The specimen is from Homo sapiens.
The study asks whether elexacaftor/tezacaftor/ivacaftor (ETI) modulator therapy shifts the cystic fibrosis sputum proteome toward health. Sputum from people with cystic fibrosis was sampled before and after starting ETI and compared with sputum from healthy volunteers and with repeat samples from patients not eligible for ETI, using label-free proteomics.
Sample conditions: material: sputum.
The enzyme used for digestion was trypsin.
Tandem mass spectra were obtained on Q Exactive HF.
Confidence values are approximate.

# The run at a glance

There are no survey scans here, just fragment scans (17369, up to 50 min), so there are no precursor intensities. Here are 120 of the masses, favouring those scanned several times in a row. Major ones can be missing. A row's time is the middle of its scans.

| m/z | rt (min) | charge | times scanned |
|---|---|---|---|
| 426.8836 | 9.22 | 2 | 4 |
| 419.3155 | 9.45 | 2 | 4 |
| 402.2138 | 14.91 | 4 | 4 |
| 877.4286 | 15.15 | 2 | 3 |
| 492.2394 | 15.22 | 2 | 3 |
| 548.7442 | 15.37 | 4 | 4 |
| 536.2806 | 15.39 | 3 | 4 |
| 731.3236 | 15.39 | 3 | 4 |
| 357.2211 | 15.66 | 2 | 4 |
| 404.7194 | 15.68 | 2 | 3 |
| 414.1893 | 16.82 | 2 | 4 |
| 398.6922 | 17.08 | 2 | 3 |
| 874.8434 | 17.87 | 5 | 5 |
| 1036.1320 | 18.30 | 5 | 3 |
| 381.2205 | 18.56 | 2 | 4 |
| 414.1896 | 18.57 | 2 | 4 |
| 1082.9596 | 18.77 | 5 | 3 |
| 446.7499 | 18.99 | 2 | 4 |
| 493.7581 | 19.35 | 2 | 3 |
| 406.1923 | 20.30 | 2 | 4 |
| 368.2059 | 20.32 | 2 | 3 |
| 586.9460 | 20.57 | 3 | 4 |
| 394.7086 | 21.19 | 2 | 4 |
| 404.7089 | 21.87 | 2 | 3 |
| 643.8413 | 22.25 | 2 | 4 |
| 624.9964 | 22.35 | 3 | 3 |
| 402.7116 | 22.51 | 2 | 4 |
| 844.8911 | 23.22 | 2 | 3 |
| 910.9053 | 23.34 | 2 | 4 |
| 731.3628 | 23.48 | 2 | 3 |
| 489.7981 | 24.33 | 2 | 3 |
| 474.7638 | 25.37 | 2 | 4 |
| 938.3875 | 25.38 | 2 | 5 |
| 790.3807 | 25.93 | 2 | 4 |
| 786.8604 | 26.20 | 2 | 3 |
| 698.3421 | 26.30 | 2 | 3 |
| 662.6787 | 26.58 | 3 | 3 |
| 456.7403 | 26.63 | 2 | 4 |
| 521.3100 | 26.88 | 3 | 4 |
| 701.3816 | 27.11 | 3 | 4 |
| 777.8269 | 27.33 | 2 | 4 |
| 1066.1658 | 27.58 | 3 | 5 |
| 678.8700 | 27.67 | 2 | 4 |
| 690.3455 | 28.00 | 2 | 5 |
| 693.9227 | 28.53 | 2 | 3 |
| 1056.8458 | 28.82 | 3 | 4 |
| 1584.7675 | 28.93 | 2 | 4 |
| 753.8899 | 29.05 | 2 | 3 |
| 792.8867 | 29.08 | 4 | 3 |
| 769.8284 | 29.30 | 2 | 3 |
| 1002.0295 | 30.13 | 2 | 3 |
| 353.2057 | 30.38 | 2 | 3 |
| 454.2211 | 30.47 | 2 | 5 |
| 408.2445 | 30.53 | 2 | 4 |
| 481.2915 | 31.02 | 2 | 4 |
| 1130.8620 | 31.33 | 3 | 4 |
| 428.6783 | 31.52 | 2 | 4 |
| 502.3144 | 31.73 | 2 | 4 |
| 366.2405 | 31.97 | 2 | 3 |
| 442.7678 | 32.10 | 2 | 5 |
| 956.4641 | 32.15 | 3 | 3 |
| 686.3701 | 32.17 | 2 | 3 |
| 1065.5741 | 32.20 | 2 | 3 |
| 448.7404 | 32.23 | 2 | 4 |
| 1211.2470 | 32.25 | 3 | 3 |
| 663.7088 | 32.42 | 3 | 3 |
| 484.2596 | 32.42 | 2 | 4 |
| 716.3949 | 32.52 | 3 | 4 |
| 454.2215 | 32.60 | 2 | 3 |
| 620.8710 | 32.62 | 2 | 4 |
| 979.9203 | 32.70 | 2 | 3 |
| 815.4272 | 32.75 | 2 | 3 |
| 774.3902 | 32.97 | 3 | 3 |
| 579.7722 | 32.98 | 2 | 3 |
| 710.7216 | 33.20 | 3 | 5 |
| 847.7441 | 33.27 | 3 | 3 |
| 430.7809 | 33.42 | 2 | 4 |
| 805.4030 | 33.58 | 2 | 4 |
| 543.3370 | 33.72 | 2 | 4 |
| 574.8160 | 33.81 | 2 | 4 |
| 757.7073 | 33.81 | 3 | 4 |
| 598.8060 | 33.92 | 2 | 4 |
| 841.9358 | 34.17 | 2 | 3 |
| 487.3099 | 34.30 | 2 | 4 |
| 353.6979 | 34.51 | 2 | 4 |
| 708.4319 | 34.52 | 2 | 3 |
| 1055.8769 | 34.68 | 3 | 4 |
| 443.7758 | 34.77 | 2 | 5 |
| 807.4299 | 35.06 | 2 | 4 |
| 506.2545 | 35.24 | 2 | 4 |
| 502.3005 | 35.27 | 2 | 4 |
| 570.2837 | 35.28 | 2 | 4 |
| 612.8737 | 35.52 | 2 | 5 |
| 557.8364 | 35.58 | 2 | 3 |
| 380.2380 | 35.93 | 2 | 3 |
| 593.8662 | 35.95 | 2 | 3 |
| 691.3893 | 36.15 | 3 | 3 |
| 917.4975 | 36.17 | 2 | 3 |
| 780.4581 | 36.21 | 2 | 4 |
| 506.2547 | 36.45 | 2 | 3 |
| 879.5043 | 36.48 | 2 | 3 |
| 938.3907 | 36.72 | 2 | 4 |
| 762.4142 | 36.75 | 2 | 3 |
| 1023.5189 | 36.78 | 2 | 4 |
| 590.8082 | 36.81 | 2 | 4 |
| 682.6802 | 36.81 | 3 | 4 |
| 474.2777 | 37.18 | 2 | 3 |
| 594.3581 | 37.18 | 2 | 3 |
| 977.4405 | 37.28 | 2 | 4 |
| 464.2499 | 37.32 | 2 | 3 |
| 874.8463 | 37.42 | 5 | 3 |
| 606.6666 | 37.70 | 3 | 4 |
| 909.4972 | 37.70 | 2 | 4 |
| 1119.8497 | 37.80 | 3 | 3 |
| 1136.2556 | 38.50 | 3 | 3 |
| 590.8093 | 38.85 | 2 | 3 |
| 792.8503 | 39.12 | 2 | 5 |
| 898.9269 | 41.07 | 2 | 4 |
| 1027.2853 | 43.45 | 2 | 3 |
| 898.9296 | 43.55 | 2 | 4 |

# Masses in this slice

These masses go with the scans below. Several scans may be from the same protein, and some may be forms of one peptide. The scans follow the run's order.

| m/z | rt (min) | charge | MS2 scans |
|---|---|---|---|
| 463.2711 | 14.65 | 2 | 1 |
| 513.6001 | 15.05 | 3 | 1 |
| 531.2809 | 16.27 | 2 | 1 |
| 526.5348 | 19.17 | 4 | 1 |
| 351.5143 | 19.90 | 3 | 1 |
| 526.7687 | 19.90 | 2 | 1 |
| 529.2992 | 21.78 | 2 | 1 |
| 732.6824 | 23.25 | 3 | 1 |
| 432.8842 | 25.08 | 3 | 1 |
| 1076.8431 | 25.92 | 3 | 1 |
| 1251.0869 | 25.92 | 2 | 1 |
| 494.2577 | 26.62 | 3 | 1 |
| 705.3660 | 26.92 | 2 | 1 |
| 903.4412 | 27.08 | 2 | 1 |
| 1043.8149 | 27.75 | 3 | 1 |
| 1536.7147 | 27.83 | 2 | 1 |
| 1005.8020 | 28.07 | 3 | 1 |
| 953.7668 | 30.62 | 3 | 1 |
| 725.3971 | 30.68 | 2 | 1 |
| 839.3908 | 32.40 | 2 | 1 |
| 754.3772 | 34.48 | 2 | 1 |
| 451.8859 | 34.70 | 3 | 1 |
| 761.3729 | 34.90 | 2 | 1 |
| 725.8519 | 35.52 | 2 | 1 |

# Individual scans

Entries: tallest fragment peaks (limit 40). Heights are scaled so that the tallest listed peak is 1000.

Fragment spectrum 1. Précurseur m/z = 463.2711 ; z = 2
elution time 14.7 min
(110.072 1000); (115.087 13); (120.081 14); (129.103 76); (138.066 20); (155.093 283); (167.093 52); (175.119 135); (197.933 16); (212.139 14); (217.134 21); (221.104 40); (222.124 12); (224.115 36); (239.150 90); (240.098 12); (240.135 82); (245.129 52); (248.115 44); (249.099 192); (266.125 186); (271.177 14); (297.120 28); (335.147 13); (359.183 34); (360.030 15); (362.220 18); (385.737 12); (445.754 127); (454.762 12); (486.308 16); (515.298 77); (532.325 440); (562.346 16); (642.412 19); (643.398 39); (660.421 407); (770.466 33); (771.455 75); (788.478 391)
Assigned peaks: immonium H (110.072); y4 (532.325); y5 (660.421); y6 (788.478); b2-NH3 (249.099); b2 (266.125); y1 (175.119); y4-NH3 (515.298); y6-NH3 (771.455); internal-PF (245.129); b2-H2O (248.115); y5-NH3 (643.398); internal-PF-CO (217.134); internal-KPFI (486.308); y2-NH3 (271.177); immonium F (120.081); p-NH3 2+ (454.762)
Ranking:
1. HQKPFIR (secure, 99%)

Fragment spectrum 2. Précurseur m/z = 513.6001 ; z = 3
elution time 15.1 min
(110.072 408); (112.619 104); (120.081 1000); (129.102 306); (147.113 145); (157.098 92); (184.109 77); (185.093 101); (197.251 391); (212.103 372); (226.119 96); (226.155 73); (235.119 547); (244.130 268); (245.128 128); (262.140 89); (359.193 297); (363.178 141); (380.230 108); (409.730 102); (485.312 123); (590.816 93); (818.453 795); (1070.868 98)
Assigned peaks: immonium F (120.081); y7 (818.453); internal-PH (235.119); immonium H (110.072); internal-PN (212.103); y1-H2O (129.102); y3 (359.193); y2-H2O (244.130); y1 (147.113); internal-PHQ (363.178); b2 (245.128); y7 2+ (409.730); internal-QP (226.119); y2 (262.140); internal-PN-CO (184.109); internal-PK (226.155)
Ranking:
1. FPNPHQPPKHPDK (probable, 90%)

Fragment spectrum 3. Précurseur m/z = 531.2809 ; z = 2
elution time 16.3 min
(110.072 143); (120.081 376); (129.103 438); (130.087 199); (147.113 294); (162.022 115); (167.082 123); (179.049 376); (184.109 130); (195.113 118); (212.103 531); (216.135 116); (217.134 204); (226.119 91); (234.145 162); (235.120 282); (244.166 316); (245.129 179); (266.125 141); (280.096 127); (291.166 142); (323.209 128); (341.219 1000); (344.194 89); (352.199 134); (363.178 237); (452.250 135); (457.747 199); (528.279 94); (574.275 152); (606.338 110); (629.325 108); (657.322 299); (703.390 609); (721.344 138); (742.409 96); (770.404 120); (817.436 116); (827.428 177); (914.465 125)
Relative to scan 2, this peptide measures about 477.23 Da lighter. The peaks in common include scan 2's b2 and y1. Moved by the same mass: that scan's y7 to 341.219 (y3 here).
Assigned peaks: y3 (341.219); y6 (703.390); internal-PN (212.103); y1-H2O (129.103); immonium F (120.081); y2 (244.166); y1 (147.113); internal-PH (235.120); internal-PHQ (363.178); a2 (217.134); y8 2+ (457.747); y1-NH3 (130.087); b2 (245.129); internal-PNPHQ (574.275); immonium H (110.072); internal-HQ (266.125); b6 (721.344); y4-NH3 (452.250); y6 2+ (352.199); internal-PN-CO (184.109); y3-H2O (323.209); internal-PP (195.113); y7 (817.436); y5 (606.338); internal-QP (226.119)
Ranking:
1. FPNPHQPPK (secure, 99%)

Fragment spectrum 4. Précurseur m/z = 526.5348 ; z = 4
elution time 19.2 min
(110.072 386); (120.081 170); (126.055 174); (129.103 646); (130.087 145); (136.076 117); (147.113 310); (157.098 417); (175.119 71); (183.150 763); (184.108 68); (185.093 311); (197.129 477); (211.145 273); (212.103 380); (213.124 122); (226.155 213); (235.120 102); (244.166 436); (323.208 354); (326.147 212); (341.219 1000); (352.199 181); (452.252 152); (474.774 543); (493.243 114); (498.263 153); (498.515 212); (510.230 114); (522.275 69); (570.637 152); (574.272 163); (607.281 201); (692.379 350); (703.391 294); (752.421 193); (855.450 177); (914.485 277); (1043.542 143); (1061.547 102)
Compared with scan 3, this peptide measures about 1041.56 Da heavier. The peaks in common include that scan's y1, y2, y3, y6 and y6 2+.
Assigned peaks: y3 (341.219); a2 (183.150); y1-H2O (129.103); y2 (244.166); internal-PS-CO (157.098); immonium H (110.072); internal-PN (212.103); y3-H2O (323.208); y12 2+ (692.379); internal-PS (185.093); y1 (147.113); y6 (703.391); b9 (914.485); b2 (211.145); y2-H2O (226.155); internal-PNN (326.147); y18 4+ isotope (498.515); internal-PPSPNN (607.281); y6 2+ (352.199); immonium F (120.081); internal-PNPHQ (574.272); y18 4+ (498.263); y4-NH3 (452.252); y1-NH3 (130.087); internal-PSPNN (510.230); internal-PPSPN (493.243); y9 (1061.547); internal-PH (235.120); p-NH3 4+ (522.275); internal-PN-CO (184.108)
Ranking:
1. LPPSPNNPPKFPNPHQPPK (probable, 90%)

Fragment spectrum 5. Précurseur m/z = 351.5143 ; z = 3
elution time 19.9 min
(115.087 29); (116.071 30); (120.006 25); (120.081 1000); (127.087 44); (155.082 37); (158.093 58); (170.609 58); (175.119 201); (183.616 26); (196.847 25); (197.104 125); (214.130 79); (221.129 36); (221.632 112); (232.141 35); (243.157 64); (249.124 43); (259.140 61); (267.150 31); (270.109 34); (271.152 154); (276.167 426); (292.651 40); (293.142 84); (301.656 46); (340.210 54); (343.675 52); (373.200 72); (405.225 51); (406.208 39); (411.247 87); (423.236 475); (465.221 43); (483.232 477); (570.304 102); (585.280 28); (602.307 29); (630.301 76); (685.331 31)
Assigned peaks: immonium F (120.081); b5 (483.232); y3 (423.236); y2 (276.167); y1 (175.119); b3 (271.152); b2-NH3 (197.104); y4 (570.304); b2 (214.130); b6 (630.301); a3 (243.157); y2-NH3 (259.140); y1-NH3 (158.093); y3-H2O (405.225); internal-GP-CO (127.087); b5-H2O (465.221); internal-FT (249.124); y3-NH3 (406.208); internal-GP (155.082); internal-FT-CO (221.129); internal-GPD (270.109); y5 (685.331); a6 (602.307)
Ranking:
1. GRGPDFFTR (secure, 99%)

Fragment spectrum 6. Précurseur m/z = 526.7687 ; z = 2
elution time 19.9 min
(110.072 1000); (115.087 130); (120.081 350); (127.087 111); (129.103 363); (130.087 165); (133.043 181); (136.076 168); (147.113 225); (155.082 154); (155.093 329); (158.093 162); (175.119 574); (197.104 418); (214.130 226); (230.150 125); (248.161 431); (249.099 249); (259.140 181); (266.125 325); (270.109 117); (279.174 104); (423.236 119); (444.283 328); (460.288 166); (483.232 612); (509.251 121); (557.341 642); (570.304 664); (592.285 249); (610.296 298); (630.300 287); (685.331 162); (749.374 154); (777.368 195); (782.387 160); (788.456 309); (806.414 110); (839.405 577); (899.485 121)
The same neutral mass as scan 5, in a different charge state and at about the same time. The peaks in common include that scan's b2, b5, b6, y1, y3, y4 and y5.
Assigned peaks: y4 (570.304); b5 (483.232); y7 (839.405); y1 (175.119); b2-NH3 (197.104); immonium F (120.081); b6 (630.300); b2 (214.130); b7 (777.368); y2-NH3 (259.140); y1-NH3 (158.093); y5 (685.331); y6 (782.387); internal-GP (155.082); a7 (749.374); y3 (423.236); internal-GPD (270.109); internal-GP-CO (127.087)
Ranking:
1. GRGPDFFTR (secure, 99%)

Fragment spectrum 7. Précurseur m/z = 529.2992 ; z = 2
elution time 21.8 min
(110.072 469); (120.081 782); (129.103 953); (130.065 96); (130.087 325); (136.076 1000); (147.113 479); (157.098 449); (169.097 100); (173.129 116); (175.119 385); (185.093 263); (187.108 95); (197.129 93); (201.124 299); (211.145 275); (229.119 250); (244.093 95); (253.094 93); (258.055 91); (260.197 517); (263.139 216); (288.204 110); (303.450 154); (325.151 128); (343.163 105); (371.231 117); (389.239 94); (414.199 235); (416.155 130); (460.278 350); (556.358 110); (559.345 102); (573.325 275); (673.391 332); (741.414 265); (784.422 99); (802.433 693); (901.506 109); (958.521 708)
Assigned peaks: a2 (129.103); y9 (958.521); y7 (802.433); y2 (260.197); y1 (147.113); b2 (157.098); y4 (460.278); y6 (673.391); y1-NH3 (130.087); internal-VE-CO (201.124); internal-VE (229.119); internal-ENVA (414.199); internal-VEN-H2O (325.151); y3-H2O (371.231); y8 (901.506); internal-VEN (343.163); y5 (559.345); y7-H2O (784.422); internal-EN (244.093); y3 (389.239)
Ranking:
1. VGVENVAELK (secure, 99%)

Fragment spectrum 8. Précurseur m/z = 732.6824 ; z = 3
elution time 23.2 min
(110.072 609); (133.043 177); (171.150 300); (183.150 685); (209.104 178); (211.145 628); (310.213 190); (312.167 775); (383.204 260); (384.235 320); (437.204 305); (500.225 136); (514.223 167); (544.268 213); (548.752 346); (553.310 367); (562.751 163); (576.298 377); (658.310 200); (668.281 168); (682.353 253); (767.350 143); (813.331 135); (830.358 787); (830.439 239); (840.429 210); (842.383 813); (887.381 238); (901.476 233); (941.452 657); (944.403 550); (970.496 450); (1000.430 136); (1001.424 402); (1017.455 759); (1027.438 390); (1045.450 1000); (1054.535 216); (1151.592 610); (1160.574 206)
Assigned peaks: b11 (1045.450); y8 (842.383); b8 (830.358); y3 (312.167); a11 (1017.455); internal-PL-CO (183.150); y9 (941.452); internal-PL (211.145); y11 (1151.592); immonium H (110.072); b10 (944.403); b11-H2O (1027.438); y11 2+ (576.298); y6 (553.310); b4 (384.235); y4 (383.204); y7 (682.353); b9 (887.381); y10 (1054.535); b5 (544.268); b6 (658.310); internal-PLV (310.213); internal-AH (209.104); immonium C(cam) (133.043); b11-H2O 2+ (514.223); b12-H2O 2+ (562.751); b8-NH3 (813.331)
Ranking:
1. RGGIC(cam)NGDGGTPLVC(cam)EGLAHGV (secure, 99%)

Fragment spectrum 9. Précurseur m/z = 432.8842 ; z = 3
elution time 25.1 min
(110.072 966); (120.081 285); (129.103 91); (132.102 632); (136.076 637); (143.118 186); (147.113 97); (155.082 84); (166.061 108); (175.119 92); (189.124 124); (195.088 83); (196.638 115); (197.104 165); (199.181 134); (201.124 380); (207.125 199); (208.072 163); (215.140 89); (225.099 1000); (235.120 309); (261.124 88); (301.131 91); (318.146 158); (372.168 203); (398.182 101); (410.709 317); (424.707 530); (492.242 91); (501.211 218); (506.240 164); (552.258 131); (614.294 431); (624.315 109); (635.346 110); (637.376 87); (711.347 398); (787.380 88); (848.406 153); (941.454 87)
Assigned peaks: b2 (225.099); immonium H (110.072); immonium Y (136.076); y1 (132.102); b7 2+ (424.707); b5 (614.294); b6 (711.347); internal-PH (235.120); immonium F (120.081); b4 (501.211); b3 (372.168); internal-PH-CO (207.125); a2 (197.104); b8 2+ (506.240); internal-YPG (318.146); b7 (848.406); internal-PHYPG (552.258); y2 (189.124); internal-PHY (398.182); internal-HY (301.131); internal-YP (261.124); internal-PG (155.082)
Ranking:
1. SHFELPHYPGL (secure, 99%)

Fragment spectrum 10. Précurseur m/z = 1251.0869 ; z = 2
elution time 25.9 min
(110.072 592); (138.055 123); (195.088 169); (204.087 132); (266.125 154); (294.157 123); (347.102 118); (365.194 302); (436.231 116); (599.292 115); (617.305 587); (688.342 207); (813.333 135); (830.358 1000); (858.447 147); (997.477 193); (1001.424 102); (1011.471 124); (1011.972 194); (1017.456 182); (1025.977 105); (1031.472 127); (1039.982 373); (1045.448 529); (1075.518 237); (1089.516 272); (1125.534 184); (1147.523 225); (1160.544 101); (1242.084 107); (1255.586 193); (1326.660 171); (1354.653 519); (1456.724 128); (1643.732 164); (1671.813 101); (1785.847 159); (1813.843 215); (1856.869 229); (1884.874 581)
Against scan 8, this peptide measures about 305.13 Da heavier. Shared peaks include scan 8's b8 and b11. Shifted by that mass: that scan's y3 to 617.305 (y6 here), y4 to 688.342 (y7 here), y6 to 858.447 (y9 here), y8 to 1147.523 (y11 here), y11 to 1456.724 (y14 here).
Assigned peaks: b8 (830.358); immonium H (110.072); y6 (617.305); b19 (1884.874); b11 (1045.448); b14 (1354.653); b21 2+ (1039.982); internal-AHGV (365.194); b22 2+ (1089.516); a19 (1856.869); y11 (1147.523); b18 (1813.843); y7 (688.342); b20 2+ isotope (1011.972); b13 (1255.586); a11 (1017.456); a14 (1326.660); internal-HG (195.088); b16 (1643.732); a18 (1785.847); internal-AHG (266.125); y9 (858.447); b8-NH3 (813.333); y14 (1456.724); b21-NH3 2+ (1031.472); b20 2+ (1011.471); internal-HGV (294.157); internal-C(cam)EG (347.102); y6-H2O (599.292); p-H2O 2+ (1242.084); y17 (1671.813)
Ranking:
1. RGGIC(cam)NGDGGTPLVC(cam)EGLAHGVASF (probable, 90%)

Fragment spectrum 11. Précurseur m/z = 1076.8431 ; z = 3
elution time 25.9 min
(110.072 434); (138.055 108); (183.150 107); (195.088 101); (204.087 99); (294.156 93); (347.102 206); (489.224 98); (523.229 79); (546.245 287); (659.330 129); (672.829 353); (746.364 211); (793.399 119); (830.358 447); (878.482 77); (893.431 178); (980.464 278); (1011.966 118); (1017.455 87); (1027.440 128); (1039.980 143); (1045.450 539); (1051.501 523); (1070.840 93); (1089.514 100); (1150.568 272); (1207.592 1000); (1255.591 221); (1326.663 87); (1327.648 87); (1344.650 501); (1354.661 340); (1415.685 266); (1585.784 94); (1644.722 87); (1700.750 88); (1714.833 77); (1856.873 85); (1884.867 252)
Against scan 10, this peptide measures about 727.35 Da heavier. Recurring here: that scan's b8, b11, b13, b14, b19, b21 2+ and b22 2+. Shifted by that mass: scan 10's y6 to 1344.650 (y13 here), y7 to 1415.685 (y14 here), y9 to 1585.784 (y16 here).
Assigned peaks: y12 (1207.592); b11 (1045.450); y10 (1051.501); y13 (1344.650); b8 (830.358); immonium H (110.072); y13 2+ (672.829); b14 (1354.661); y5 (546.245); y9 (980.464); y11 (1150.568); y14 (1415.685); b19 (1884.867); b13 (1255.591); y7 (746.364); internal-C(cam)EG (347.102); y8 (893.431); b21 2+ (1039.980); y6 (659.330); b11-H2O (1027.440); y16 2+ (793.399); internal-HG (195.088); b22 2+ (1089.514); y4 (489.224); y16 (1585.784); internal-HGV (294.156); p-H2O 3+ (1070.840); b17 (1700.750); a11 (1017.455); a14 (1326.663); a19 (1856.873); b11 2+ (523.229); y17 (1714.833)
Ranking:
1. RGGIC(cam)NGDGGTPLVC(cam)EGLAHGVASFSLGPC(cam)GR (secure, 99%)

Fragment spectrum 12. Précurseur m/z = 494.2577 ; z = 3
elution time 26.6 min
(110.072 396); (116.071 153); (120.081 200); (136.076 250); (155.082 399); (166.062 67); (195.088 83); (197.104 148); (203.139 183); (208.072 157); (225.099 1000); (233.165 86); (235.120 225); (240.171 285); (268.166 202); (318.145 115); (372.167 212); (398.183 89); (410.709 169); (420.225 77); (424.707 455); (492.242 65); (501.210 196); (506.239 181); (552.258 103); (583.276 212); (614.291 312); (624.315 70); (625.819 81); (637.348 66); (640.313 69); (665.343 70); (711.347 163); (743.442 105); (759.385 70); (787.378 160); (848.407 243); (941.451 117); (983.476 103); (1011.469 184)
Relative to scan 9, the neutral mass is about 184.12 Da heavier. Recurring here: that scan's b2, b3, b4, b5, b6, b7, b7 2+ and b8 2+.
Assigned peaks: b2 (225.099); b7 2+ (424.707); internal-PG (155.082); immonium H (110.072); b5 (614.291); immonium Y (136.076); b7 (848.407); internal-PH (235.120); b10 2+ (583.276); b3 (372.167); internal-PGL (268.166); immonium F (120.081); b4 (501.210); b8 (1011.469); y2 (203.139); b8 2+ (506.239); b6 (711.347); a2 (197.104); internal-YPG (318.145); internal-PHYPG (552.258); a8 (983.476); internal-PHY (398.183); internal-PHYPGL (665.343)
Ranking:
1. SHFELPHYPGLLA (secure, 99%)

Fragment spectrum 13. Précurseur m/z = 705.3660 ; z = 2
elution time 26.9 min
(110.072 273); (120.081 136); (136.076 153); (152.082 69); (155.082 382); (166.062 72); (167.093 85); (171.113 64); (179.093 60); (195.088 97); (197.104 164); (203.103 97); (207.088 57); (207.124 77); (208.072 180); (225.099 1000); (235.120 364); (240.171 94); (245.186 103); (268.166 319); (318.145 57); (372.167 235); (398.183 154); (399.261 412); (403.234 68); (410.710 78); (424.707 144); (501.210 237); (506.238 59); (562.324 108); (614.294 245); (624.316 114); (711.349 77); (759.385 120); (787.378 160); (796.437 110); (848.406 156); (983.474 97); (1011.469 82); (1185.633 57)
Compared with scan 12, this peptide measures about 71.03 Da lighter. The peaks in common include scan 12's b3, b4, b5, b6, b7, b7 2+, b8 and b8 2+.
Assigned peaks: b2 (225.099); y4 (399.261); internal-PG (155.082); internal-PH (235.120); internal-PGL (268.166); immonium H (110.072); b5 (614.294); b4 (501.210); b3 (372.167); a2 (197.104); b7 (848.406); internal-PHY (398.183); immonium Y (136.076); b7 2+ (424.707); immonium F (120.081); y7 (796.437); y5 (562.324); y2 (245.186); a8 (983.474); b8 (1011.469); b6 (711.349); internal-PH-CO (207.124); internal-GL (171.113); b8 2+ (506.238); y10 (1185.633); b2-H2O (207.088); internal-YPG (318.145)
Ranking:
1. SHFELPHYPGLL (secure, 99%)

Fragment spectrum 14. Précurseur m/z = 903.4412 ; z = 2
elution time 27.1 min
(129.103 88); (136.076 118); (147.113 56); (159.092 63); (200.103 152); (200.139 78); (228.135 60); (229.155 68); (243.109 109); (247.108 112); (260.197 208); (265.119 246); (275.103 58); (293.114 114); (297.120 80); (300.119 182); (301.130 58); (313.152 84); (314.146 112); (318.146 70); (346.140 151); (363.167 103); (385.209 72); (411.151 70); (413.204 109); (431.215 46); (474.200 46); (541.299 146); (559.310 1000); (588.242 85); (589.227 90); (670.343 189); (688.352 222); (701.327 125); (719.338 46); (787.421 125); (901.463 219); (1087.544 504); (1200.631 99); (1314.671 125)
Assigned peaks: y5 (559.310); y9 (1087.544); a2 (265.119); y6 (688.352); y8 (901.463); y2 (260.197); y6-H2O (670.343); internal-PSD (300.119); internal-AQ (200.103); b3-H2O (346.140); y5-H2O (541.299); y11 (1314.671); b6-H2O (701.327); y7 (787.421); immonium Y (136.076); b2 (293.114); internal-AQN (314.146); internal-VEPS (413.204); internal-QN (243.109); internal-YAQ (363.167); y10 (1200.631); b5-NH3 (589.227); y1-H2O (129.103); b5-H2O (588.242); internal-NI-CO (200.139); y7-H2O 2+ (385.209); immonium W (159.092); internal-NI (228.135); internal-WN (301.130); b2-H2O (275.103); y1 (147.113); b4-H2O (474.200); b6 (719.338)
Ranking:
1. EYAQNIWNVEPSDLK (secure, 99%)

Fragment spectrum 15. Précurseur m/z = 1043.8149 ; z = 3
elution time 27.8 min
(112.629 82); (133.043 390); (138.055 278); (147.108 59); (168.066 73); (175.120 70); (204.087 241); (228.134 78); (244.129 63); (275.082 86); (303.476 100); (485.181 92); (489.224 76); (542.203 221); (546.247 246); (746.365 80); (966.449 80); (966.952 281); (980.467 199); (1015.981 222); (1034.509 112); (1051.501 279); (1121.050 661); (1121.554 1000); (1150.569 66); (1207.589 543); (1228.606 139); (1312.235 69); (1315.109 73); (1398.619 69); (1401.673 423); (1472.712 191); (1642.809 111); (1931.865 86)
Relative to scan 11, the neutral mass is about 99.08 Da lighter. Shared peaks include scan 11's y4, y5, y7, y9, y10, y11 and y12.
Assigned peaks: y21 2+ isotope (1121.554); y21 2+ (1121.050); y12 (1207.589); y13 (1401.673); immonium C(cam) (133.043); y10 (1051.501); y5 (546.247); y19 2+ (1015.981); b6-NH3 (542.203); y9 (980.467); y14 (1472.712); y24 2+ (1228.606); y16 (1642.809); b5-NH3 (485.181); y18 (1931.865); internal-C(cam)N (275.082); y7 (746.365); y18 2+ (966.449); b3 (228.134); y4 (489.224); y1 (175.120); y11 (1150.569)
Ranking:
1. GGIC(cam)NGDGGTPLVC(cam)EGLAH(cam)GVASFSLGPC(cam)GR (probable, 90%)

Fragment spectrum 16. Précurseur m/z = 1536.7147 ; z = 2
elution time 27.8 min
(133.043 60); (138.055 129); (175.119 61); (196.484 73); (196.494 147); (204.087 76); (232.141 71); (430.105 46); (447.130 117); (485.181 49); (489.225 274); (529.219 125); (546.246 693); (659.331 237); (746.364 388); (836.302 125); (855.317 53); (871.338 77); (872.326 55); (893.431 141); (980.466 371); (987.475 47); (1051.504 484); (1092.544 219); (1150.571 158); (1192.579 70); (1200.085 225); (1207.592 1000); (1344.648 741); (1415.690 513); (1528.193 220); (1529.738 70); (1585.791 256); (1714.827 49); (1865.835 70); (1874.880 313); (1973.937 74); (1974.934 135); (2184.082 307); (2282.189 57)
Relative to scan 15, this peptide measures about 57.01 Da lighter. The peaks in common include scan 15's y1, y4, y5, y7, y9, y10, y11 and y12. Moved by the same mass, divided by the ion's charge: scan 15's y13 to 1344.648, y14 to 1415.690, y16 to 1585.791, y18 to 1874.880, y19 2+ to 987.475.
Assigned peaks: y12 (1207.592); y13 (1344.648); y5 (546.246); y14 (1415.690); y10 (1051.504); y7 (746.364); y9 (980.466); y18 (1874.880); y21 (2184.082); y4 (489.225); y16 (1585.791); y6 (659.331); y24 2+ (1200.085); p-NH3 2+ (1528.193); y21 2+ (1092.544); y11 (1150.571); y8 (893.431); y19 isotope (1974.934); y5-NH3 (529.219); internal-C(cam)NGD (447.130); b10-H2O (871.338); y19 (1973.937); y2 (232.141); b19 (1865.835); y1 (175.119); immonium C(cam) (133.043); b10-NH3 (872.326); y17 (1714.827); b5-NH3 (485.181); y19 2+ (987.475)
Ranking:
1. GGIC(cam)NGDGGTPLVC(cam)EGLAHGVASFSLGPC(cam)GR (secure, 99%)

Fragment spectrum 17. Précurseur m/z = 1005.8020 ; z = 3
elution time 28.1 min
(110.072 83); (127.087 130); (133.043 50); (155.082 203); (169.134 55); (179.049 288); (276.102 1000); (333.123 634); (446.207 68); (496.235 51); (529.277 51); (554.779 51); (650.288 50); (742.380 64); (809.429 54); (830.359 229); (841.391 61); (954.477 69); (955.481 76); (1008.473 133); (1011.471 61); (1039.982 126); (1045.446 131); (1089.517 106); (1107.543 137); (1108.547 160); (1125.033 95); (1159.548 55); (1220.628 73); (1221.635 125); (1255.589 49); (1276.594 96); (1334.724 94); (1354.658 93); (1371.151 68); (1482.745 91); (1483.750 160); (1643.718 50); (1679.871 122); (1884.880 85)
Against scan 11, this peptide measures about 213.12 Da lighter. Recurring here: that scan's b8, b11, b13, b14, b19, b21 2+ and b22 2+. Shifted by that mass: that scan's y4 to 276.102 (y2 here), y5 to 333.123 (y3 here), y6 to 446.207 (y4 here).
Assigned peaks: y2 (276.102); y3 (333.123); y1 (179.049); b8 (830.359); internal-GP (155.082); b11 (1045.446); internal-GP-CO (127.087); b21 2+ (1039.982); b22 2+ (1089.517); b26-H2O 2+ (1276.594); b23 2+ (1125.033); b14 (1354.658); b19 (1884.880); immonium H (110.072); y4 (446.207); b20 2+ (1011.471); b24-H2O 2+ (1159.548); b16 (1643.718); immonium C(cam) (133.043); b13 (1255.589)
Ranking:
1. RGGIC(cam)NGDGGTPLVC(cam)EGLAHGVASFSLGPC(cam) (probable, 90%)

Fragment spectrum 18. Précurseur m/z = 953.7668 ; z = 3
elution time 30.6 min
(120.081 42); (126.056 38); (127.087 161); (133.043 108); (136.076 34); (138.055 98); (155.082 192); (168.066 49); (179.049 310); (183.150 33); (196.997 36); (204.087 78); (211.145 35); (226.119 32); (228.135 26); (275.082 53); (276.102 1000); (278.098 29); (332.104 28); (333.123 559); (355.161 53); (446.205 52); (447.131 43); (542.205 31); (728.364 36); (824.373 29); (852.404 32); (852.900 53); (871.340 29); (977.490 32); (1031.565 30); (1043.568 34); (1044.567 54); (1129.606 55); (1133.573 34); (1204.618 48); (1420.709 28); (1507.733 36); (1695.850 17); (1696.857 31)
Compared with scan 17, this peptide measures about 156.11 Da lighter. Recurring here: that scan's y1, y2, y3 and y4.
Assigned peaks: y2 (276.102); y3 (333.123); y1 (179.049); internal-GP (155.082); internal-GP-CO (127.087); immonium C(cam) (133.043); internal-C(cam)N (275.082); y4 (446.205); internal-C(cam)NGD (447.131); immonium F (120.081); internal-PL (211.145); internal-PL-CO (183.150); b6-NH3 (542.205); b10-H2O (871.340); internal-C(cam)NG (332.104); b3 (228.135)
Ranking:
1. GGIC(cam)NGDGGTPLVC(cam)EGLAHGVASFSLGPC(cam) (uncertain, 60%)

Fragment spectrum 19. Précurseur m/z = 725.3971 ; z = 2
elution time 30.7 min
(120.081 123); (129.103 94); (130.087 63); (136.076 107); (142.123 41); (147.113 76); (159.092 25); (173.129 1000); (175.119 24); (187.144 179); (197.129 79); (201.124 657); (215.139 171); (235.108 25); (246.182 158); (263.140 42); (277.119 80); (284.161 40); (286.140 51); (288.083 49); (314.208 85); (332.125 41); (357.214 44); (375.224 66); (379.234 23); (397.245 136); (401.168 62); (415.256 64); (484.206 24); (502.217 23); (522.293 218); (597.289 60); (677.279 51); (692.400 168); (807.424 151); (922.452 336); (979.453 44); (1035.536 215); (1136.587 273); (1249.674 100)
Assigned peaks: a2 (173.129); b2 (201.124); y8 (922.452); y10 (1136.587); y4 (522.293); y9 (1035.536); internal-LT-CO (187.144); internal-LT (215.139); y6 (692.400); y2 (246.182); y7 (807.424); b4-H2O (397.245); immonium F (120.081); y11 (1249.674); y1-H2O (129.103); b3 (314.208); internal-FE (277.119); internal-LT-H2O (197.129); y1 (147.113); y3 (375.224); b4 (415.256); y1-NH3 (130.087); internal-IDDG (401.168); internal-DGI (286.140); internal-DDG (288.083); y3-H2O (357.214)
Ranking:
1. SILTIDDGIFEVK (secure, 99%)

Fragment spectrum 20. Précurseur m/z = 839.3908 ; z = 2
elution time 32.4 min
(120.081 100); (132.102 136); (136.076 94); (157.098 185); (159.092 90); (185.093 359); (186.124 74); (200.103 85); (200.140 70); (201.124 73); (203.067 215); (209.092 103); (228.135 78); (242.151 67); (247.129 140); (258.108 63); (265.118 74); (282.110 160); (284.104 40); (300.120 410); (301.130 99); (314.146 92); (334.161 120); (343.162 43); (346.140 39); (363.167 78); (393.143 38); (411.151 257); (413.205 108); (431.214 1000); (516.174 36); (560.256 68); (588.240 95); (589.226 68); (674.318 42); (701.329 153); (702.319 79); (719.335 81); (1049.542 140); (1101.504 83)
Against scan 14, this peptide measures about 128.10 Da lighter. Shared peaks include scan 14's b6. Moved by the same mass: scan 14's y5 to 431.214 (y4 here), y6 to 560.256 (y5 here).
Assigned peaks: y4 (431.214); internal-PSD (300.120); internal-PS (185.093); internal-SD (203.067); internal-PS-CO (157.098); internal-PSD-H2O (282.110); b6-H2O (701.329); y2 (247.129); y1 (132.102); y3 (334.161); y4-H2O (413.205); internal-WN (301.130); b5-H2O (588.240); immonium Y (136.076); internal-AQN (314.146); immonium W (159.092); internal-AQ (200.103); b9-NH3 (1101.504); b6 (719.335); internal-YAQ (363.167); internal-NI (228.135); a2 (265.118); internal-NI-CO (200.140); b5-NH3 (589.226); y5 (560.256); internal-NVE (343.162); b3-H2O (346.140)
Ranking:
1. EYAQNIWNVEPSDL (probable, 90%)

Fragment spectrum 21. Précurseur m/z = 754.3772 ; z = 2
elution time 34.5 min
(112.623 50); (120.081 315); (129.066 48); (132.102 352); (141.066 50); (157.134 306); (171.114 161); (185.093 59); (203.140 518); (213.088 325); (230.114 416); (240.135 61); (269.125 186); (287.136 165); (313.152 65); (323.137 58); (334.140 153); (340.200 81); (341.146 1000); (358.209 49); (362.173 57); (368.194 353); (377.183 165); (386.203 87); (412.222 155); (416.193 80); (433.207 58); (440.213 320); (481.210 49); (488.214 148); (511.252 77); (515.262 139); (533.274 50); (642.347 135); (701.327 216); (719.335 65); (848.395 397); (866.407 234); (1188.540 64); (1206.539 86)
Assigned peaks: internal-PDQ (341.146); y2 (203.140); internal-AGT (230.114); b9-H2O (848.395); b5-H2O (368.194); y1 (132.102); internal-PD (213.088); internal-PDQV (440.213); immonium F (120.081); b9 (866.407); b8-H2O (701.327); b4-H2O (269.125); b4 (287.136); internal-VA (171.114); internal-FDA (334.140); internal-FPDQ (488.214); b6-H2O (515.262); y6 (642.347); b5 (386.203); b12 (1206.539); internal-PDQVA (511.252); b8 (719.335); b12-H2O (1188.540); internal-PD-CO (185.093); internal-VFDA (433.207); internal-VFD (362.173); b6 (533.274); internal-FDAF (481.210); a5 (358.209); b2 (129.066)
Ranking:
1. GAGTVFDAFPDQVAI (secure, 99%)

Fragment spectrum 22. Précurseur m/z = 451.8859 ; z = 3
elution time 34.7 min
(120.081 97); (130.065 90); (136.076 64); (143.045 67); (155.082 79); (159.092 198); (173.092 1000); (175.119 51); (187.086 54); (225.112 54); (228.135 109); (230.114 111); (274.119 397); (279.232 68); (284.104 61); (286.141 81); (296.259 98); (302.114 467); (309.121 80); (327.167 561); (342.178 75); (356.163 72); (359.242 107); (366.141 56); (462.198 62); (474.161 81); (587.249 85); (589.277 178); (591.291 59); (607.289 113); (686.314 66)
Assigned peaks: y2 (173.092); y4 (327.167); b2 (302.114); a2 (274.119); immonium W (159.092); y3 (230.114); internal-LN (228.135); b5 (587.249); internal-IDG (286.141); y2-H2O (155.082); internal-LNN (342.178); b6 (686.314); b2-H2O (284.104)
Ranking:
1. DWIDGVLNNPGPG (secure, 99%)

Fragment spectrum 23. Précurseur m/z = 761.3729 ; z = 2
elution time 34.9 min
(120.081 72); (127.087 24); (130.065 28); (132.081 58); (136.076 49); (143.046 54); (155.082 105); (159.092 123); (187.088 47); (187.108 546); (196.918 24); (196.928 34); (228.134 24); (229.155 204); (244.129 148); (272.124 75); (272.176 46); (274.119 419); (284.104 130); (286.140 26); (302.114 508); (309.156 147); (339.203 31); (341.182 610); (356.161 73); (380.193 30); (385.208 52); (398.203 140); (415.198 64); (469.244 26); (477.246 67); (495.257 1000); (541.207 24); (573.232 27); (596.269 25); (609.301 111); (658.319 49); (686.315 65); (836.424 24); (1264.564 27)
Relative to scan 22, this peptide measures about 168.10 Da heavier. Recurring here: that scan's b2 and b6. Shifted by that mass: that scan's y2 to 341.182 (y4 here), y3 to 398.203 (y5 here), y4 to 495.257 (y6 here).
Assigned peaks: y6 (495.257); y4 (341.182); y2 (187.108); b2 (302.114); a2 (274.119); y3 (244.129); internal-PGPG (309.156); y5 (398.203); b2-H2O (284.104); immonium W (159.092); y7 (609.301); internal-PG (155.082); internal-DGV (272.124); b6 (686.315); b3 (415.198); internal-IDGV (385.208); a6 (658.319); internal-IDG (286.140); internal-LN (228.134); y9 (836.424); internal-PG-CO (127.087)
Ranking:
1. DWIDGVLNNPGPGPA (secure, 99%)

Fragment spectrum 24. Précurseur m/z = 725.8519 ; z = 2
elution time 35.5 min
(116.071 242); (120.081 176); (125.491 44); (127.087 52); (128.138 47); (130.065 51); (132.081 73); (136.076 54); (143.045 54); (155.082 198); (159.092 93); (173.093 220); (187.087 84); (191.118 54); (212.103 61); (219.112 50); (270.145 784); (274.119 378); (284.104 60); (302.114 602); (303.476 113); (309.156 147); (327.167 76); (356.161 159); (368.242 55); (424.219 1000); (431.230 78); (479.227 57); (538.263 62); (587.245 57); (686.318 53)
Compared with scan 23, this peptide measures about 71.04 Da lighter. Recurring here: scan 23's b2 and b6. Shifted by that mass: that scan's y2 to 116.071 (y1 here), y3 to 173.093 (y2 here), y4 to 270.145 (y3 here), y5 to 327.167 (y4 here), y6 to 424.219 (y5 here).
Assigned peaks: y5 (424.219); y3 (270.145); b2 (302.114); a2 (274.119); y1 (116.071); y2 (173.093); y2-H2O (155.082); y4-H2O (309.156); immonium W (159.092); y4 (327.167); y6 (538.263); internal-NP (212.103); b2-H2O (284.104); b5 (587.245); b6 (686.318)
Ranking:
1. DWIDGVLNNPGPGP (secure, 99%)

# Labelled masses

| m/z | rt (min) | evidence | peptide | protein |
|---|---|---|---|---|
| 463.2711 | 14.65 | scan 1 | HQKPFIR | MUC7 |
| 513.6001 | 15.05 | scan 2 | FPNPHQPPKHPDK | MUC7 |
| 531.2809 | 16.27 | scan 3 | FPNPHQPPK | MUC7 |
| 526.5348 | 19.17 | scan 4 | LPPSPNNPPKFPNPHQPPK | MUC7 |
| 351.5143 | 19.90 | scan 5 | GRGPDFFTR | AZU1 |
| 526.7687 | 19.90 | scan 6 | GRGPDFFTR | AZU1 |
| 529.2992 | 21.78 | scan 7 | VGVENVAELK | PYGL |
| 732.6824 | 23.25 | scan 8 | RGGIC(cam)NGDGGTPLVC(cam)EGLAHGV | AZU1 |
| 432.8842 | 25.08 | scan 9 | SHFELPHYPGL | MUC7 |
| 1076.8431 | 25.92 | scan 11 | RGGIC(cam)NGDGGTPLVC(cam)EGLAHGVASFSLGPC(cam)GR | AZU1 |
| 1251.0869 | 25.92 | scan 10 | RGGIC(cam)NGDGGTPLVC(cam)EGLAHGVASF | AZU1 |
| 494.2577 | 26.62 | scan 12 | SHFELPHYPGLLA | MUC7 |
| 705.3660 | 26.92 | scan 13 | SHFELPHYPGLL | MUC7 |
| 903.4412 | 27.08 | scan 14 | EYAQNIWNVEPSDLK | PYGL |
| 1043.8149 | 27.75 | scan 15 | GGIC(cam)NGDGGTPLVC(cam)EGLAH(cam)GVASFSLGPC(cam)GR | AZU1 |
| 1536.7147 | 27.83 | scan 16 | GGIC(cam)NGDGGTPLVC(cam)EGLAHGVASFSLGPC(cam)GR | AZU1 |
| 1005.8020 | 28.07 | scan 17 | RGGIC(cam)NGDGGTPLVC(cam)EGLAHGVASFSLGPC(cam) | AZU1 |
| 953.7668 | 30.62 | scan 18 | GGIC(cam)NGDGGTPLVC(cam)EGLAHGVASFSLGPC(cam) (uncertain) | AZU1, if the peptide is right |
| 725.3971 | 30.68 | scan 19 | SILTIDDGIFEVK | HSPA1A (or a close relative) |
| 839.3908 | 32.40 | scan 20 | EYAQNIWNVEPSDL | PYGL |
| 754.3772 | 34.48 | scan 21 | GAGTVFDAFPDQVAI | PYGL |
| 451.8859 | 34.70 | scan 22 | DWIDGVLNNPGPG | AZU1 |
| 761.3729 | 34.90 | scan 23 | DWIDGVLNNPGPGPA | AZU1 |
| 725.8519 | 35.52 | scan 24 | DWIDGVLNNPGPGP | AZU1 |

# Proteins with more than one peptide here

- Scans 1, 2, 3, 4, 9, 12 and 13: 7 peptides of Mucin-7 (MUC7, Q8TAX7). These scans cover residues 41-60 and 74-96 of its 377 residues.
- Scans 5, 6, 8, 10, 11, 15, 16, 17, 22, 23 and 24: 9 peptides of Azurocidin (AZU1, P20160). These scans cover residues 193-231 and 237-251 of its 251 residues. Scan 18 may belong here too.
- Scans 7, 14, 20 and 21: 4 peptides of Glycogen phosphorylase, liver form (PYGL, P06737). These scans cover residues 20-29, 322-336 and 820-834 of its 847 residues.